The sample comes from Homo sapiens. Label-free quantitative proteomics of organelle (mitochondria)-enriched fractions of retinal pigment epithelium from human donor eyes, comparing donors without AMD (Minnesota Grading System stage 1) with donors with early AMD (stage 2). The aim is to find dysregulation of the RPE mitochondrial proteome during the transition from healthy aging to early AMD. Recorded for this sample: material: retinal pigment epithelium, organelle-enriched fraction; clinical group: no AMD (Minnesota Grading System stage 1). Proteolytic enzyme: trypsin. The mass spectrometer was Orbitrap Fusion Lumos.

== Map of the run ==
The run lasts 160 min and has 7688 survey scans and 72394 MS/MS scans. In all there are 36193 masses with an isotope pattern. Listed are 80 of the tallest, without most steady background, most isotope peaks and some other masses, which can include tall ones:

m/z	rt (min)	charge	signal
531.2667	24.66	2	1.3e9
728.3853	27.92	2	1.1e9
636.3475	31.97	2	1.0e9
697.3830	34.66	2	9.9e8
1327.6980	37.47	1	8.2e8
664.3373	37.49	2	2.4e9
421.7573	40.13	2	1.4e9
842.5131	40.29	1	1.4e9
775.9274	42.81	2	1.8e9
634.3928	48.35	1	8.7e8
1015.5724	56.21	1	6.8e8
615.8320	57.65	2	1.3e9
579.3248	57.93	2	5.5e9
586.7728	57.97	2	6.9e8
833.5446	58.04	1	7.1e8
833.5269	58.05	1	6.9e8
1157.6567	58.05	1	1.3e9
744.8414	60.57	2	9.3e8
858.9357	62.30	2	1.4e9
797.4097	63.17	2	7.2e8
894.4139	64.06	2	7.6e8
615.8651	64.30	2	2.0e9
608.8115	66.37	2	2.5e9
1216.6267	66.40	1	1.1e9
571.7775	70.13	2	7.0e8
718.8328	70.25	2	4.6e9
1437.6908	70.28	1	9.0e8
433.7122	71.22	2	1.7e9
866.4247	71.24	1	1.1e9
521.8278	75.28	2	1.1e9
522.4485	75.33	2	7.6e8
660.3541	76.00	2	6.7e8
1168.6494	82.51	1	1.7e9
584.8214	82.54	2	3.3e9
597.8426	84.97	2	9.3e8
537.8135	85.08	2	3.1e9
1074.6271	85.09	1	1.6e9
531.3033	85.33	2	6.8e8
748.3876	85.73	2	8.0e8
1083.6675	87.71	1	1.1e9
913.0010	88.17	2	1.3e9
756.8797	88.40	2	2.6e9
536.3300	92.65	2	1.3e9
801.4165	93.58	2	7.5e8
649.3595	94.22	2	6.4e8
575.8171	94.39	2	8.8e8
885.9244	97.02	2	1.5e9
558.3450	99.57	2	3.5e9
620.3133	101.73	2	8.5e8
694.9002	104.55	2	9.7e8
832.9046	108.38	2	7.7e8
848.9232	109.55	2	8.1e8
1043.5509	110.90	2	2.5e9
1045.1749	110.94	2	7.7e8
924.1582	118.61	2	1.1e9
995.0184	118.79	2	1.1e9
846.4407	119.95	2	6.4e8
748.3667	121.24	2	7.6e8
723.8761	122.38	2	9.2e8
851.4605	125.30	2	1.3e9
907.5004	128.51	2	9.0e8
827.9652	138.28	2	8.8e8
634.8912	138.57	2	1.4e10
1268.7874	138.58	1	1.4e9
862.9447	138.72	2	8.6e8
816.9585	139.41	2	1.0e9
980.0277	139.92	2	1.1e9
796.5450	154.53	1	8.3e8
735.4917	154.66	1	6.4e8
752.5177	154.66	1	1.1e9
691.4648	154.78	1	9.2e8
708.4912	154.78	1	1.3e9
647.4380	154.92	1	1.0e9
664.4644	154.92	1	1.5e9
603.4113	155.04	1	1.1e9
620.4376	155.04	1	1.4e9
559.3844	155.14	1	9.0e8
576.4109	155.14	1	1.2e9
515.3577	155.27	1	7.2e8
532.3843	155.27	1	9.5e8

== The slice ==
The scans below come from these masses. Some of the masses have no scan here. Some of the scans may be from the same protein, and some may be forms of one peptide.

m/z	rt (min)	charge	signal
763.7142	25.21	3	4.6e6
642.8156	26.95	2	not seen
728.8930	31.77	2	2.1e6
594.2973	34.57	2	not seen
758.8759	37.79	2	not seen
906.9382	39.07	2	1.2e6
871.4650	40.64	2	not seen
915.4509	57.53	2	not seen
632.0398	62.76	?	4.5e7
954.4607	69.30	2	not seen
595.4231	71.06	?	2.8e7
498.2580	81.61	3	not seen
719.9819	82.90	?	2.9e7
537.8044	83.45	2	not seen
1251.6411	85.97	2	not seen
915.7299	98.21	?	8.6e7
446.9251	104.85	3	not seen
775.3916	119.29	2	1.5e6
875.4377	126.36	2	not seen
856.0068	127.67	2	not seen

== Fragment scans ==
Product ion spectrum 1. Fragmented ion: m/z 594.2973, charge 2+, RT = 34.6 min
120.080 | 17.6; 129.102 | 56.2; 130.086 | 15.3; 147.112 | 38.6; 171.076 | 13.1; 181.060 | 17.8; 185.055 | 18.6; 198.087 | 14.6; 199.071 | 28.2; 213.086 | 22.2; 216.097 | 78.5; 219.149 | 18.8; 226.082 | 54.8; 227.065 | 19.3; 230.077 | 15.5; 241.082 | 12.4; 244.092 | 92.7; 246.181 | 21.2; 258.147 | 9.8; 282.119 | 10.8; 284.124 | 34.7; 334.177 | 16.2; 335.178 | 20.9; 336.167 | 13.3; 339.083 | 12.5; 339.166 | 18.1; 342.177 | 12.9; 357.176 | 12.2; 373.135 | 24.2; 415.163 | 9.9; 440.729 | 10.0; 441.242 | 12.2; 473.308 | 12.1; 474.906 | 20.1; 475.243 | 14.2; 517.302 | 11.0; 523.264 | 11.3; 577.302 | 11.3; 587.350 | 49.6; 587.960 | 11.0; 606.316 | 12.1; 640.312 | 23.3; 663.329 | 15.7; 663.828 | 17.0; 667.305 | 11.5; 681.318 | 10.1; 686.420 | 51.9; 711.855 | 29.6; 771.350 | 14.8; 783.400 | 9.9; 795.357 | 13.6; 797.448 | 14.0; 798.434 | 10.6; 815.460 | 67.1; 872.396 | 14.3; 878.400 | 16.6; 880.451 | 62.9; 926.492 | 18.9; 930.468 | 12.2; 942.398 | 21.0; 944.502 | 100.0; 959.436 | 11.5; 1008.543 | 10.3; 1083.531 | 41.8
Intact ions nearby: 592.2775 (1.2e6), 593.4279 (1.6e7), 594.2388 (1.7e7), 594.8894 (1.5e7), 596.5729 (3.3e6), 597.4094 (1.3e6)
ID: NEEEVNNLVK [0.99]
Interpreted peaks:
- y1, 147.112
- y2, 246.181
- y4, 473.308
- y5, 587.350
- y6, 686.420
- y7, 815.460
- y8, 944.502
- b2, 244.092
- b3, 373.135
- y1-H2O, 129.102
- y1-NH3, 130.086
- y7-H2O, 797.448
- y7-NH3, 798.434
- y8-H2O, 926.492
- b2-H2O, 226.082
- b2-NH3, 227.065
- a2, 216.097
- NNL internal, 342.177
- VNNL internal, 441.242

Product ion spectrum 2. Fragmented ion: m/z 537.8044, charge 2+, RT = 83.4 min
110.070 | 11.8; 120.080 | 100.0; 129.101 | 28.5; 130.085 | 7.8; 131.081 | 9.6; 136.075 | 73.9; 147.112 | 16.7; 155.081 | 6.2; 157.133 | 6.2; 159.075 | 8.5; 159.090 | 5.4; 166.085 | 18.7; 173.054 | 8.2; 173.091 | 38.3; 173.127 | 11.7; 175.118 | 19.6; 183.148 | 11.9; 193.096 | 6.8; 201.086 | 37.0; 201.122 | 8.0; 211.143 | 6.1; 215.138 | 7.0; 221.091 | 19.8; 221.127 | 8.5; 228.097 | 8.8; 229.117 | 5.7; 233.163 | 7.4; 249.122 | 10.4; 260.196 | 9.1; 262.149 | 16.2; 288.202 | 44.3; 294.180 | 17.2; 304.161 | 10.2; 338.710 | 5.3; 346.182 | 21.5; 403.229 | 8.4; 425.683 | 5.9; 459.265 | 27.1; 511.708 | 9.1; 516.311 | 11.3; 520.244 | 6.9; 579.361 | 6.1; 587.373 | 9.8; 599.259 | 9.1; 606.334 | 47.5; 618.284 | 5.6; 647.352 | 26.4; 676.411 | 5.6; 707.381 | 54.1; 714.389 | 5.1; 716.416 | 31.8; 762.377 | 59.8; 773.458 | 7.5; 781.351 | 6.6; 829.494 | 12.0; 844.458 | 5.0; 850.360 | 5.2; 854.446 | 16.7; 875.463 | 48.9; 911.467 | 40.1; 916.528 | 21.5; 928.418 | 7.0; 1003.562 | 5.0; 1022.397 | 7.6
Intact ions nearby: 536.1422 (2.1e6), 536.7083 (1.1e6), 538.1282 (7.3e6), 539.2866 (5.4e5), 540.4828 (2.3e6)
ID: ASSLEDLVLK [0.90]
Interpreted peaks:
- y1, 147.112
- y2, 260.196
- y5, 587.373
- y6, 716.416
- y7, 829.494
- y8, 916.528
- y9, 1003.562
- b2, 159.075
- y1-H2O, 129.101
- y1-NH3, 130.085
- b3-H2O, 228.097
- a2, 131.081
Further peaks fit a co-eluting peptide: YGFTFLGNR [z=2] - y1 175.118, b2 221.091, y3 346.182, y4 459.265, y5 606.334, y6 707.381, y7 854.446, y8 911.467

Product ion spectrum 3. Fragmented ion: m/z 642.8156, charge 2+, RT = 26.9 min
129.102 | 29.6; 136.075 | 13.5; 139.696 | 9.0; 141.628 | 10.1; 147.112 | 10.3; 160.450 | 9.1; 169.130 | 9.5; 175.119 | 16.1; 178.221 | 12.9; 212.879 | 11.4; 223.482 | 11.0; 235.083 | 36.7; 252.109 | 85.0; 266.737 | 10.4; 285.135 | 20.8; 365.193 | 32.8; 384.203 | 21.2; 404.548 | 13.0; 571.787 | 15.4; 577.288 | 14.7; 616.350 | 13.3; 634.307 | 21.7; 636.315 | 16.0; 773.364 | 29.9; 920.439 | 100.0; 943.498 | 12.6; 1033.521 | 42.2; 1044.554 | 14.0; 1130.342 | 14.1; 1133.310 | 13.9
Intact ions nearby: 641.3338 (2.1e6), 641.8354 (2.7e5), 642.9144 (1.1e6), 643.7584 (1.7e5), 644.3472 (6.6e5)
ID: NHIFHTSC[Carbamidomethyl]LR [0.99]
Interpreted peaks:
- y1, 175.119
- y5, 636.315
- y6, 773.364
- y7, 920.439
- y8, 1033.521
- b2, 252.109
- b3, 365.193
- b2-NH3, 235.083
- parent-NH3++, 634.307
- FH internal, 285.135

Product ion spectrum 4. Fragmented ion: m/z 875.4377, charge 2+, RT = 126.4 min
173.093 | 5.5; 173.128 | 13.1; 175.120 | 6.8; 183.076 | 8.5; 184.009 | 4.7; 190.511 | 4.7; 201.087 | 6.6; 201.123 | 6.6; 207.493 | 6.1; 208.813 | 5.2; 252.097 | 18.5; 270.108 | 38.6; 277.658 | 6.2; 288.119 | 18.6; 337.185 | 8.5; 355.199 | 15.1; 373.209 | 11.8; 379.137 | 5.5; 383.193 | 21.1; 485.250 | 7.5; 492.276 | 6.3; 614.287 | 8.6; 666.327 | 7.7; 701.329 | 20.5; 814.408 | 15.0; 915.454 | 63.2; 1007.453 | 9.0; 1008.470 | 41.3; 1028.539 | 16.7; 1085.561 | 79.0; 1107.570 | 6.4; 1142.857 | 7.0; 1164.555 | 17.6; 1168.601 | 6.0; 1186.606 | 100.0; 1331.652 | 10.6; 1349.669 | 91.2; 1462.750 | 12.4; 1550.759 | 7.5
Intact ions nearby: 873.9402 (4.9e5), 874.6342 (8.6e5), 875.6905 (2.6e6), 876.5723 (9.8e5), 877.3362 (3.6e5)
ID: EASIYTGITLSEYFR [0.99]
Interpreted peaks:
- y1, 175.120
- y3, 485.250
- y4, 614.287
- y5, 701.329
- y6, 814.408
- y7, 915.454
- y8, 1028.539
- y9, 1085.561
- y10, 1186.606
- y11, 1349.669
- y12, 1462.750
- b2, 201.087
- b3, 288.119
- y10-H2O, 1168.601
- y11-H2O, 1331.652
- y11-H2O++, 666.327
- b2-H2O, 183.076
- b3-H2O, 270.108
- b4-H2O, 383.193
- a2, 173.093
- SI-CO internal, 173.128
- SI internal, 201.123
- TGIT internal, 373.209

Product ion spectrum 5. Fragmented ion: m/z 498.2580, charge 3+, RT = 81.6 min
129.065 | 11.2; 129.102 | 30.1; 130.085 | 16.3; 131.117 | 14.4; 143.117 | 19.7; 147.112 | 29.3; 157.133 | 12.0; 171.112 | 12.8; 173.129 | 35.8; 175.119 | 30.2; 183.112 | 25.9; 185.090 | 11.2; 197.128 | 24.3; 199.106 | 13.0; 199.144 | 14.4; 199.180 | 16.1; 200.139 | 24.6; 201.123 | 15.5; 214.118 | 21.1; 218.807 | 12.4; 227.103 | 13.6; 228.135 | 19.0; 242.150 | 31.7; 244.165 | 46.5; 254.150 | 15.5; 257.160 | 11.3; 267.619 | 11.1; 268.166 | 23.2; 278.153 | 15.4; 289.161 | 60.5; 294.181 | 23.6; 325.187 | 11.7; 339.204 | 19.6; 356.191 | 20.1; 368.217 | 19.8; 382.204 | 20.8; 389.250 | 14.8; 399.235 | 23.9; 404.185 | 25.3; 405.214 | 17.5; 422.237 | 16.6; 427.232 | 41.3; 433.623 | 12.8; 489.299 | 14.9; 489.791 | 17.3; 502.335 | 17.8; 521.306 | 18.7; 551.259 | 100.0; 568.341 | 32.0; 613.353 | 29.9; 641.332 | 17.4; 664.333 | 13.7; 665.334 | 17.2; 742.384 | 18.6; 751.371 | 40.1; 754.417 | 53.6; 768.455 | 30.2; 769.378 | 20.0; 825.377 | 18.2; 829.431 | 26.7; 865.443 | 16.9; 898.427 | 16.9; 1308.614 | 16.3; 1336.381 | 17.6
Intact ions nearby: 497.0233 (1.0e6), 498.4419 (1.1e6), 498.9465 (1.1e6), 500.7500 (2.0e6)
ID: KLEEIESLFDNR [0.99]
Interpreted peaks:
- y1, 175.119
- y2, 289.161
- y3, 404.185
- y4, 551.259
- y5, 664.333
- y6, 751.371
- b5, 613.353
- b6, 742.384
- b7, 829.431
- y4-NH3++, 267.619

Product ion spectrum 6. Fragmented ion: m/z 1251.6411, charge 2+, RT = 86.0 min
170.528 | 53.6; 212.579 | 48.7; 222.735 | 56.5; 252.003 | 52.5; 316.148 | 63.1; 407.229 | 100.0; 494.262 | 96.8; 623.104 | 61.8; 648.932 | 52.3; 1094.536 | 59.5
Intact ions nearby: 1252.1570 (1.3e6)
ID: TVDLLAGLGAERPETANTAQSPYK [0.60]
Interpreted peaks:
- y3, 407.229
- y4, 494.262
- b3, 316.148

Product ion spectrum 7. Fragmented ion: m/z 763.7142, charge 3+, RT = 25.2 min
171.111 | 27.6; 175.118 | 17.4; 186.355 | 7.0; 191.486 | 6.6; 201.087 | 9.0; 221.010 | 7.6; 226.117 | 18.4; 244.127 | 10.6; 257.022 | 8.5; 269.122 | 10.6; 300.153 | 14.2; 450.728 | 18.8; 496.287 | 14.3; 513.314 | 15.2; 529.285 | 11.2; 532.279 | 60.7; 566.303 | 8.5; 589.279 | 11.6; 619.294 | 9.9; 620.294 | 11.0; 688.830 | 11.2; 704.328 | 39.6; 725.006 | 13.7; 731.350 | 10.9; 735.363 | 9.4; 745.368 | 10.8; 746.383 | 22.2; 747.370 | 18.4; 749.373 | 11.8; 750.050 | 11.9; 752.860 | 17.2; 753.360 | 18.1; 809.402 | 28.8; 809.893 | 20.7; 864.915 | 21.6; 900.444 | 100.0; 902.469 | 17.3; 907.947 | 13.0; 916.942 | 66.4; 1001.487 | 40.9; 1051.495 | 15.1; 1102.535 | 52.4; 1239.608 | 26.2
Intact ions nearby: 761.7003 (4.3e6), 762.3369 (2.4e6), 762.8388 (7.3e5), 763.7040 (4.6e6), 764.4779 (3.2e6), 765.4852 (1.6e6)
ID: VAERSQ[Deamidated]LGAHHTTPVGDGAAGTR [0.85]; else VAERSQLGAHHTTPVGDGAAGTR at M+1 [0.05]
Deamidation and a 13C precursor both add about 1 Da.
Interpreted peaks under the best match:
- y1, 175.118
- y6, 532.279
- y8, 704.328
- y10, 900.444
- y10++, 450.728
- y11, 1001.487
- y12, 1102.535
- y13, 1239.608
- y13++, 620.294
- y14++, 688.830
- y16++, 752.860
- y17++, 809.402
- b2, 171.111
- b3, 300.153
- b18++, 907.947
- y18-H2O++, 864.915
- y21-NH3++, 1051.495
- b14-NH3++, 735.363
- AE internal, 201.087
- y16++ isotope, 753.360

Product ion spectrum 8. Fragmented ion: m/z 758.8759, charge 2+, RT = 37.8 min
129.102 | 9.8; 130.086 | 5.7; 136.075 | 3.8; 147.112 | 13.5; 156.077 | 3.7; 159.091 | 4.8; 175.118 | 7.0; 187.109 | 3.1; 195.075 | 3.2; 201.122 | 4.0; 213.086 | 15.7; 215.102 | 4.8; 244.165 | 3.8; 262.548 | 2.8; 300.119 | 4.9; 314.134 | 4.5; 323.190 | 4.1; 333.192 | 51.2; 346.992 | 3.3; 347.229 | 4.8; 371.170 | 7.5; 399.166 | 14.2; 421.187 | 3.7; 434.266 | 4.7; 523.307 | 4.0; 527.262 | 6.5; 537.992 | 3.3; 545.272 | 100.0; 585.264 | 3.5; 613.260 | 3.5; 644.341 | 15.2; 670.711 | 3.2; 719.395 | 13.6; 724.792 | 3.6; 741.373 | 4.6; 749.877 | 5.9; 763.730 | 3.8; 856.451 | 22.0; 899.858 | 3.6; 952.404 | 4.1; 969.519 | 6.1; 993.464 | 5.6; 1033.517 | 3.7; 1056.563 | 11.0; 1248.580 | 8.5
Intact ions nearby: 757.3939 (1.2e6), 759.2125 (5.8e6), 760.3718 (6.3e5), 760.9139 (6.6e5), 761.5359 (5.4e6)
ID: ETTESLHGDISSLK [0.99]
Interpreted peaks:
- y1, 147.112
- y3, 347.229
- y4, 434.266
- y7, 719.395
- y8, 856.451
- y9, 969.519
- y10, 1056.563
- y1-H2O, 129.102
- y1-NH3, 130.086
- b2-H2O, 213.086
- b3-H2O, 314.134
- b9-H2O, 952.404
- parent-H2O++, 749.877

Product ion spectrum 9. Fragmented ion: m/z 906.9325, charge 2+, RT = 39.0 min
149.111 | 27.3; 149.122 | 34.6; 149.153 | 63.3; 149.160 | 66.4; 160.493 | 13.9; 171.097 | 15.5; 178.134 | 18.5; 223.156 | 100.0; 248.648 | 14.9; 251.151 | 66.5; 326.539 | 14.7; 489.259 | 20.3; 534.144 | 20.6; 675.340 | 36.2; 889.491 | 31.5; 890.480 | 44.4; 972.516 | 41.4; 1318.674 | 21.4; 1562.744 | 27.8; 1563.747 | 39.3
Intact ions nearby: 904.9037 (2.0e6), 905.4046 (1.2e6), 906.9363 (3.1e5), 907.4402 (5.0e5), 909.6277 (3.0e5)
ID: HIEDTGSTPSIGENDLK [0.90]
Interpreted peaks:
- y6, 675.340
- y9, 972.516
- y13, 1318.674
- y15, 1562.744
- b2, 251.151
- a2, 223.156
- y15 isotope, 1563.747

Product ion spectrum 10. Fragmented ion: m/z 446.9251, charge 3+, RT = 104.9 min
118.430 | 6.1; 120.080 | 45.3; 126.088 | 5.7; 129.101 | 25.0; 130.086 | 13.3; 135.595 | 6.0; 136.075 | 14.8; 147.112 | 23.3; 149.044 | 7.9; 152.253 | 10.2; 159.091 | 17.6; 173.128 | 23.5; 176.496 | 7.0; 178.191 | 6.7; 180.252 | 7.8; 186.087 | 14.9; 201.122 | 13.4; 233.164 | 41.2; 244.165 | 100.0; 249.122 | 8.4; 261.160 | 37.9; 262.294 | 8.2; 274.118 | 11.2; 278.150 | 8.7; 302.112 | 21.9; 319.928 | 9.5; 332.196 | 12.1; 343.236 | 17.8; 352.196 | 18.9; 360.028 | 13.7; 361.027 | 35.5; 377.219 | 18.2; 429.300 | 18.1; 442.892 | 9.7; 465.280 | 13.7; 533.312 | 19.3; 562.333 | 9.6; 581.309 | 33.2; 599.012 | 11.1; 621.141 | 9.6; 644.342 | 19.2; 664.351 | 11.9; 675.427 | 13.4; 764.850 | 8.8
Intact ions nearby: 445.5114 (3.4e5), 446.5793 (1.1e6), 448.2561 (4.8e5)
ID: TLHLPIMGVVMK [0.99]
Interpreted peaks:
- y1, 147.112
- y2, 278.150
- y3, 377.219
- y5, 533.312
- y6, 664.351
- b3, 352.196
- b4, 465.280
- b5, 562.333
- b6, 675.427
- y1-H2O, 129.101
- y1-NH3, 130.086

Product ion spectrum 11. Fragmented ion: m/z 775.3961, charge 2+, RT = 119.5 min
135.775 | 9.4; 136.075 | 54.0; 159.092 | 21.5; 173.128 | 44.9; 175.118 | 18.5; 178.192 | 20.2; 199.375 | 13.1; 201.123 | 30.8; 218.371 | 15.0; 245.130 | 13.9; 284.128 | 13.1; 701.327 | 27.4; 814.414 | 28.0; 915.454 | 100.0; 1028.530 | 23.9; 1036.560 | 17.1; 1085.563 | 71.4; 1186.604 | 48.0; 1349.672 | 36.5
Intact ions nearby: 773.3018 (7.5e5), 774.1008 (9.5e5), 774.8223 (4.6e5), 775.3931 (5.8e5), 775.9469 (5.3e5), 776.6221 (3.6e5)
Compared with scan 4, this peptide measures about 200.08 Da lighter. The peaks in common include that scan's y1, y5, y6, y7, y8, y9, y10 and y11.
ID: SIYTGITLSEYFR [0.99]
Interpreted peaks:
- y1, 175.118
- y5, 701.327
- y6, 814.414
- y7, 915.454
- y8, 1028.530
- y9, 1085.563
- y10, 1186.604
- y11, 1349.672
- b2, 201.123
- a2, 173.128
- imm(Y), 136.075

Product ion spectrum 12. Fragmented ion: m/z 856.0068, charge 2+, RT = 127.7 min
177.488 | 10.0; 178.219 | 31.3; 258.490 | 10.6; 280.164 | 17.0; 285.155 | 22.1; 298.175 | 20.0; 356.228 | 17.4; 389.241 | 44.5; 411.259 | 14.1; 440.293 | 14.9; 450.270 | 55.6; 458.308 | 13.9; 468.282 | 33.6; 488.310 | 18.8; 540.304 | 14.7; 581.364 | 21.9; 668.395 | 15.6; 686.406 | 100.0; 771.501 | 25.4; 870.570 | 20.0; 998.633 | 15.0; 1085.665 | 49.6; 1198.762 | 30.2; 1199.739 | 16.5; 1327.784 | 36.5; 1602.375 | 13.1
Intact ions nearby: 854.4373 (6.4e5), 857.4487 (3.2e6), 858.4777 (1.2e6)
ID: IGNVEISQVTIVGIIR [0.99]
Interpreted peaks:
- y4, 458.308
- y7, 771.501
- y8, 870.570
- y9, 998.633
- y10, 1085.665
- y11, 1198.762
- y12, 1327.784
- b3, 285.155
- y4-H2O, 440.293

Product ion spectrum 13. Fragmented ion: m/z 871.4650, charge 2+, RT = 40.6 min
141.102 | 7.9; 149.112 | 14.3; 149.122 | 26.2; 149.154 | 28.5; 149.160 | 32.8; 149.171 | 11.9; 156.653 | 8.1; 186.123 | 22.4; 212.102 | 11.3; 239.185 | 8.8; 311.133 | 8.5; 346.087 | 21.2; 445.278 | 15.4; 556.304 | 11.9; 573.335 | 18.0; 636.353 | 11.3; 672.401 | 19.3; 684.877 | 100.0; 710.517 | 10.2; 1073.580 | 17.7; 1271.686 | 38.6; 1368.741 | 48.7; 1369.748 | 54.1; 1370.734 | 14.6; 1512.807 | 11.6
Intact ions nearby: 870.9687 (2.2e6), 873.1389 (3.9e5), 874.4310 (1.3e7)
ID: ARGSPPTSSNIVQGQIK at M+2 [0.85]; else ARGSPPTSSN[Deamidated]IVQGQIK at M+1 [0.05]
Deamidation and a 13C precursor both add about 1 Da.
Interpreted peaks under the best match:
- y4, 445.278
- y5, 573.335
- y6, 672.401
- y10, 1073.580
- y12, 1271.686
- y12++, 636.353
- y13, 1368.741
- y13++, 684.877
- y15, 1512.807
- y5-NH3, 556.304
- y13 isotope, 1369.748

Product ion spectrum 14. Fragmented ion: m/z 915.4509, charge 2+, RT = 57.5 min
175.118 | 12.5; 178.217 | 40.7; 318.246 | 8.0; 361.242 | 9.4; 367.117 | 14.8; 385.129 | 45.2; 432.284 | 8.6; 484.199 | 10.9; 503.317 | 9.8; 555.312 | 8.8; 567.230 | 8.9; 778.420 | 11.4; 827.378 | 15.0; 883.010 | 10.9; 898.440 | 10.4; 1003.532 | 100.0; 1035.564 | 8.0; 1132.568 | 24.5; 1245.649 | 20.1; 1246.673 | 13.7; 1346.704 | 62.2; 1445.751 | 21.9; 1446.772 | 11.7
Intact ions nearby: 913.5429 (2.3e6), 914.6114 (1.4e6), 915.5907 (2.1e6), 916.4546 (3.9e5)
ID: C[Carbamidomethyl]SHVTLEPGANQITFR [0.90]
Interpreted peaks:
- y1, 175.118
- y6, 778.420
- y9, 1003.532
- y10, 1132.568
- y11, 1245.649
- y12, 1346.704
- y13, 1445.751
- b3, 385.129
- b4, 484.199
- b7, 827.378
- b3-H2O, 367.117
- b5-H2O, 567.230

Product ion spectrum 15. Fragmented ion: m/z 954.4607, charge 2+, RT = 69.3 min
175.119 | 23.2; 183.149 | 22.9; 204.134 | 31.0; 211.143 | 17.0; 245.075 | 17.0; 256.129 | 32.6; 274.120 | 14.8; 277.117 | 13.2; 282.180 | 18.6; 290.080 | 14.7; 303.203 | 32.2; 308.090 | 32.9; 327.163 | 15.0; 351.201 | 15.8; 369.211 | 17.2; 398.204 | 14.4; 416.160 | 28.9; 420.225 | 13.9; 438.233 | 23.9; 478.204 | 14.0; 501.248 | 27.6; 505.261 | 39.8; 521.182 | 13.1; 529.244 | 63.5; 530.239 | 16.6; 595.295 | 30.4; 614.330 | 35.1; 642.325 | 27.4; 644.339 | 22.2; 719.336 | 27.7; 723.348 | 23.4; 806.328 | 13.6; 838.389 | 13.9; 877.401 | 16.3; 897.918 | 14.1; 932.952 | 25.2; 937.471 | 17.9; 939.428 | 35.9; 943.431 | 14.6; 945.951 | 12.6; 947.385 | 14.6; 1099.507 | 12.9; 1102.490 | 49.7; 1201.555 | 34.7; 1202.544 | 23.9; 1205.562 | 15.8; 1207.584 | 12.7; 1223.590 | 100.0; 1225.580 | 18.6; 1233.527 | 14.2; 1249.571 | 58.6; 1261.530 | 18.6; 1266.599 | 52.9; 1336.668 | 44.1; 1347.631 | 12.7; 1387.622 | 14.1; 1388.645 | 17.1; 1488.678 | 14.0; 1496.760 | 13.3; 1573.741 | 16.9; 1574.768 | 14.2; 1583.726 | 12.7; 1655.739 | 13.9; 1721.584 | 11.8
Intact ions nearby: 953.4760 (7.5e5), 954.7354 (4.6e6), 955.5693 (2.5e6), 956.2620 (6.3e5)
ID: LPASC[Carbamidomethyl]LPASDSFR[Deamidated]SDVGK [0.90]
Interpreted peaks:
- y2, 204.134
- y3, 303.203
- y5, 505.261
- y12, 1266.599
- y17++, 897.918
- b2, 211.143
- b3, 282.180
- b4, 369.211
- b5, 529.244
- b6, 642.325
- b11, 1099.507
- y6-H2O, 644.339
- y12-NH3, 1249.571
- b4-H2O, 351.201
- a2, 183.149
- a5, 501.248
- a6, 614.330
- parent-NH3++, 945.951
- PAS internal, 256.129
- PASC[Carbamidomethyl] internal, 416.160

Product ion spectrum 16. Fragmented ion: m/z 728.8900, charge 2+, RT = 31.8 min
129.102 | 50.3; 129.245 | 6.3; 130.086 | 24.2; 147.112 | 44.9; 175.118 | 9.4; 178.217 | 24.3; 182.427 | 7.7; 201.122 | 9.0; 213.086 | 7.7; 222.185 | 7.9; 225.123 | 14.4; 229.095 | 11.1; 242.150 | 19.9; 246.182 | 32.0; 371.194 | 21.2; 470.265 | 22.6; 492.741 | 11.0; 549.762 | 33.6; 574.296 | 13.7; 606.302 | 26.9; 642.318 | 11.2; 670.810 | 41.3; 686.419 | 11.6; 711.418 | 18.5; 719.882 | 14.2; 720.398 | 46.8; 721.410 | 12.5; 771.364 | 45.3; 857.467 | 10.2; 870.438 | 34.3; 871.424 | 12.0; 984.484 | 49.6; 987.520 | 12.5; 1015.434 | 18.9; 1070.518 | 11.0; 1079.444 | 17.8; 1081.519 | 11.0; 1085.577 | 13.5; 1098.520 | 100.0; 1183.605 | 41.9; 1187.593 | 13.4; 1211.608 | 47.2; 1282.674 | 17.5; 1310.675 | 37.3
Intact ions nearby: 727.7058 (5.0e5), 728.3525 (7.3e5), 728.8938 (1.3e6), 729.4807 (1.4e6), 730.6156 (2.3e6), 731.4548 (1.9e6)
Relative to scan 1, this peptide measures about 269.19 Da heavier. Recurring here: scan 1's y1, y2 and y6. Shifted by that mass: that scan's b3 to 642.318 (b5 here).
ID: IRNEEEVNNLVK [0.99]
Interpreted peaks:
- y1, 147.112
- y2, 246.182
- y6, 686.419
- y10, 1187.593
- b5, 642.318
- b6, 771.364
- b7, 870.438
- b8, 984.484
- b8++, 492.741
- b9, 1098.520
- b9++, 549.762
- b10, 1211.608
- b10++, 606.302
- b11, 1310.675
- y1-H2O, 129.102
- y1-NH3, 130.086
- a9, 1070.518
- a10, 1183.605
- a11, 1282.674
- parent-H2O++, 719.882
- NN internal, 229.095

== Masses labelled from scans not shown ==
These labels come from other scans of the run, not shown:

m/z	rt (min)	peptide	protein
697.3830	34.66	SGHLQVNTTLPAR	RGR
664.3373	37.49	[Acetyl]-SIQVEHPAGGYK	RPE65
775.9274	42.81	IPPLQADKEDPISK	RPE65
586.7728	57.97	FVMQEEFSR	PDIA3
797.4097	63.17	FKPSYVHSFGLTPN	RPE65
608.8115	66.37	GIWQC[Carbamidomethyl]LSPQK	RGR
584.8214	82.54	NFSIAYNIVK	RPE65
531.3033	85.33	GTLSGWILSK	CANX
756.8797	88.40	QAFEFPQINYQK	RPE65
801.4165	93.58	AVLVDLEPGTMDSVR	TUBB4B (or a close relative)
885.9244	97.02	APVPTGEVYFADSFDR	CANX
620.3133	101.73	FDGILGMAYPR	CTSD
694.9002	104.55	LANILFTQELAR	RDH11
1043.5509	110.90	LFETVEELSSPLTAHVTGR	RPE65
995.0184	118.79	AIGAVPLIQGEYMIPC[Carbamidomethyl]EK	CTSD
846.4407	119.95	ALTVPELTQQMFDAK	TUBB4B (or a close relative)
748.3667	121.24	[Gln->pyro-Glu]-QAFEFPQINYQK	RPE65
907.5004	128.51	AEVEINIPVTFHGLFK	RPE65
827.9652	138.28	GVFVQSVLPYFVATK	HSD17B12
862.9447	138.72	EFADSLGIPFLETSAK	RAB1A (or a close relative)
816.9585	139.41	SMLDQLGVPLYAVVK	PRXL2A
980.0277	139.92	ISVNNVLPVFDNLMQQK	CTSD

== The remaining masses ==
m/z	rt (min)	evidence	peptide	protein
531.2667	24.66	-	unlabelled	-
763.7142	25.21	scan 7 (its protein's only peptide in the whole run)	VAERSQ[Deamidated]LGAHHTTPVGDGAAGTR	TMEM41B (rests on one peptide)
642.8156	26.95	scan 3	NHIFHTSC[Carbamidomethyl]LR	SYVN1
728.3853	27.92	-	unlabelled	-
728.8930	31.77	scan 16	IRNEEEVNNLVK	PECR
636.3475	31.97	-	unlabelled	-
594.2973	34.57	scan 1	NEEEVNNLVK	PECR
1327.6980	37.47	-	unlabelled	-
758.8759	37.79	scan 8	ETTESLHGDISSLK	NUP214
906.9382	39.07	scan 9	HIEDTGSTPSIGENDLK	RICTOR
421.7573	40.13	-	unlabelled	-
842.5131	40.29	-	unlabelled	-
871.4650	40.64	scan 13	ARGSPPTSSNIVQGQIK at M+2	WDR7
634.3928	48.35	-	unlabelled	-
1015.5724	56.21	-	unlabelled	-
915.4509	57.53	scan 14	C[Carbamidomethyl]SHVTLEPGANQITFR	TRAPPC10
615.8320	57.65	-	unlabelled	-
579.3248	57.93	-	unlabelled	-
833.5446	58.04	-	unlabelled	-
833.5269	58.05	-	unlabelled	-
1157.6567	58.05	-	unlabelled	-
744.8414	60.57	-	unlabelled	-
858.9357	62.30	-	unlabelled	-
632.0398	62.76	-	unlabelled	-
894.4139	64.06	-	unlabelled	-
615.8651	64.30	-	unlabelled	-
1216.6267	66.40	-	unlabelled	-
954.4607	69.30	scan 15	LPASC[Carbamidomethyl]LPASDSFR[Deamidated]SDVGK	WDR7
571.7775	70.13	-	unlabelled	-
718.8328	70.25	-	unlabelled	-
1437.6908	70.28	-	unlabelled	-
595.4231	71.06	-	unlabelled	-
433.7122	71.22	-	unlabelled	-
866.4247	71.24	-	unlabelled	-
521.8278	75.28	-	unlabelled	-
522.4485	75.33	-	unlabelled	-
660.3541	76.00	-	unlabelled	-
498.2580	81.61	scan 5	KLEEIESLFDNR	SLC2A13
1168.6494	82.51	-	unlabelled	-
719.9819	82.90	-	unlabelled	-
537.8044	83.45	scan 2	ASSLEDLVLK	SKIC2
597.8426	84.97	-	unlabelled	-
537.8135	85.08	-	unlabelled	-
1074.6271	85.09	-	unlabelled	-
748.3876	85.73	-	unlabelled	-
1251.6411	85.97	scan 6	TVDLLAGLGAERPETANTAQSPYK (uncertain)	TRAPPC10, if the peptide is right
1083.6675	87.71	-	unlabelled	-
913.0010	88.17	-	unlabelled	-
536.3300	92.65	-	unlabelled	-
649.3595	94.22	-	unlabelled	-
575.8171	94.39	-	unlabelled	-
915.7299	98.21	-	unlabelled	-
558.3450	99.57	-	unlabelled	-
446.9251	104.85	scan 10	TLHLPIMGVVMK	DENND6A
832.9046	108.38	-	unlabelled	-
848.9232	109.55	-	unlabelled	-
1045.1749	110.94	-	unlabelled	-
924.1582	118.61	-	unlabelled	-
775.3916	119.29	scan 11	SIYTGITLSEYFR	ATP6V1A
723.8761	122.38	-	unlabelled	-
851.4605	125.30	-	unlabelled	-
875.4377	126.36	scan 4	EASIYTGITLSEYFR	ATP6V1A
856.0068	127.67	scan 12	IGNVEISQVTIVGIIR	RPA2
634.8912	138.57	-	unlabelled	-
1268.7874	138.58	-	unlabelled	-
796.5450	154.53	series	probably a PEG-type polymer or detergent, one of a series with steps of C2H4O	-
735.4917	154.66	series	probably a PEG-type polymer or detergent, one of a series with steps of C2H4O	-
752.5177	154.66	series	probably a PEG-type polymer or detergent, one of a series with steps of C2H4O	-
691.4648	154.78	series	probably a PEG-type polymer or detergent, one of a series with steps of C2H4O	-
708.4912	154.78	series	probably a PEG-type polymer or detergent, one of a series with steps of C2H4O	-
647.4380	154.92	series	probably a PEG-type polymer or detergent, one of a series with steps of C2H4O	-
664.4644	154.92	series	probably a PEG-type polymer or detergent, one of a series with steps of C2H4O	-
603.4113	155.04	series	probably a PEG-type polymer or detergent, one of a series with steps of C2H4O	-
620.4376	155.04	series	probably a PEG-type polymer or detergent, one of a series with steps of C2H4O	-
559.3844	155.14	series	probably a PEG-type polymer or detergent, one of a series with steps of C2H4O	-
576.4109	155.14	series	probably a PEG-type polymer or detergent, one of a series with steps of C2H4O	-
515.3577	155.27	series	probably a PEG-type polymer or detergent, one of a series with steps of C2H4O	-
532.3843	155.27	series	probably a PEG-type polymer or detergent, one of a series with steps of C2H4O	-

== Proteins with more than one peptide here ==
- Scans 1 and 16: 2 peptides of Peroxisomal trans-2-enoyl-CoA reductase (PECR, Q9BY49). These scans cover residues 81-92 of its 303 residues.
- Scans 4 and 11: 2 peptides of V-type proton ATPase catalytic subunit A (ATP6V1A, P38606). These scans cover residues 324-338 of its 617 residues.
- Scans 13 and 15: 2 peptides of WD repeat-containing protein 7 (WDR7, Q9Y4E6). These scans cover residues 285-302 and 932-948 of its 1490 residues.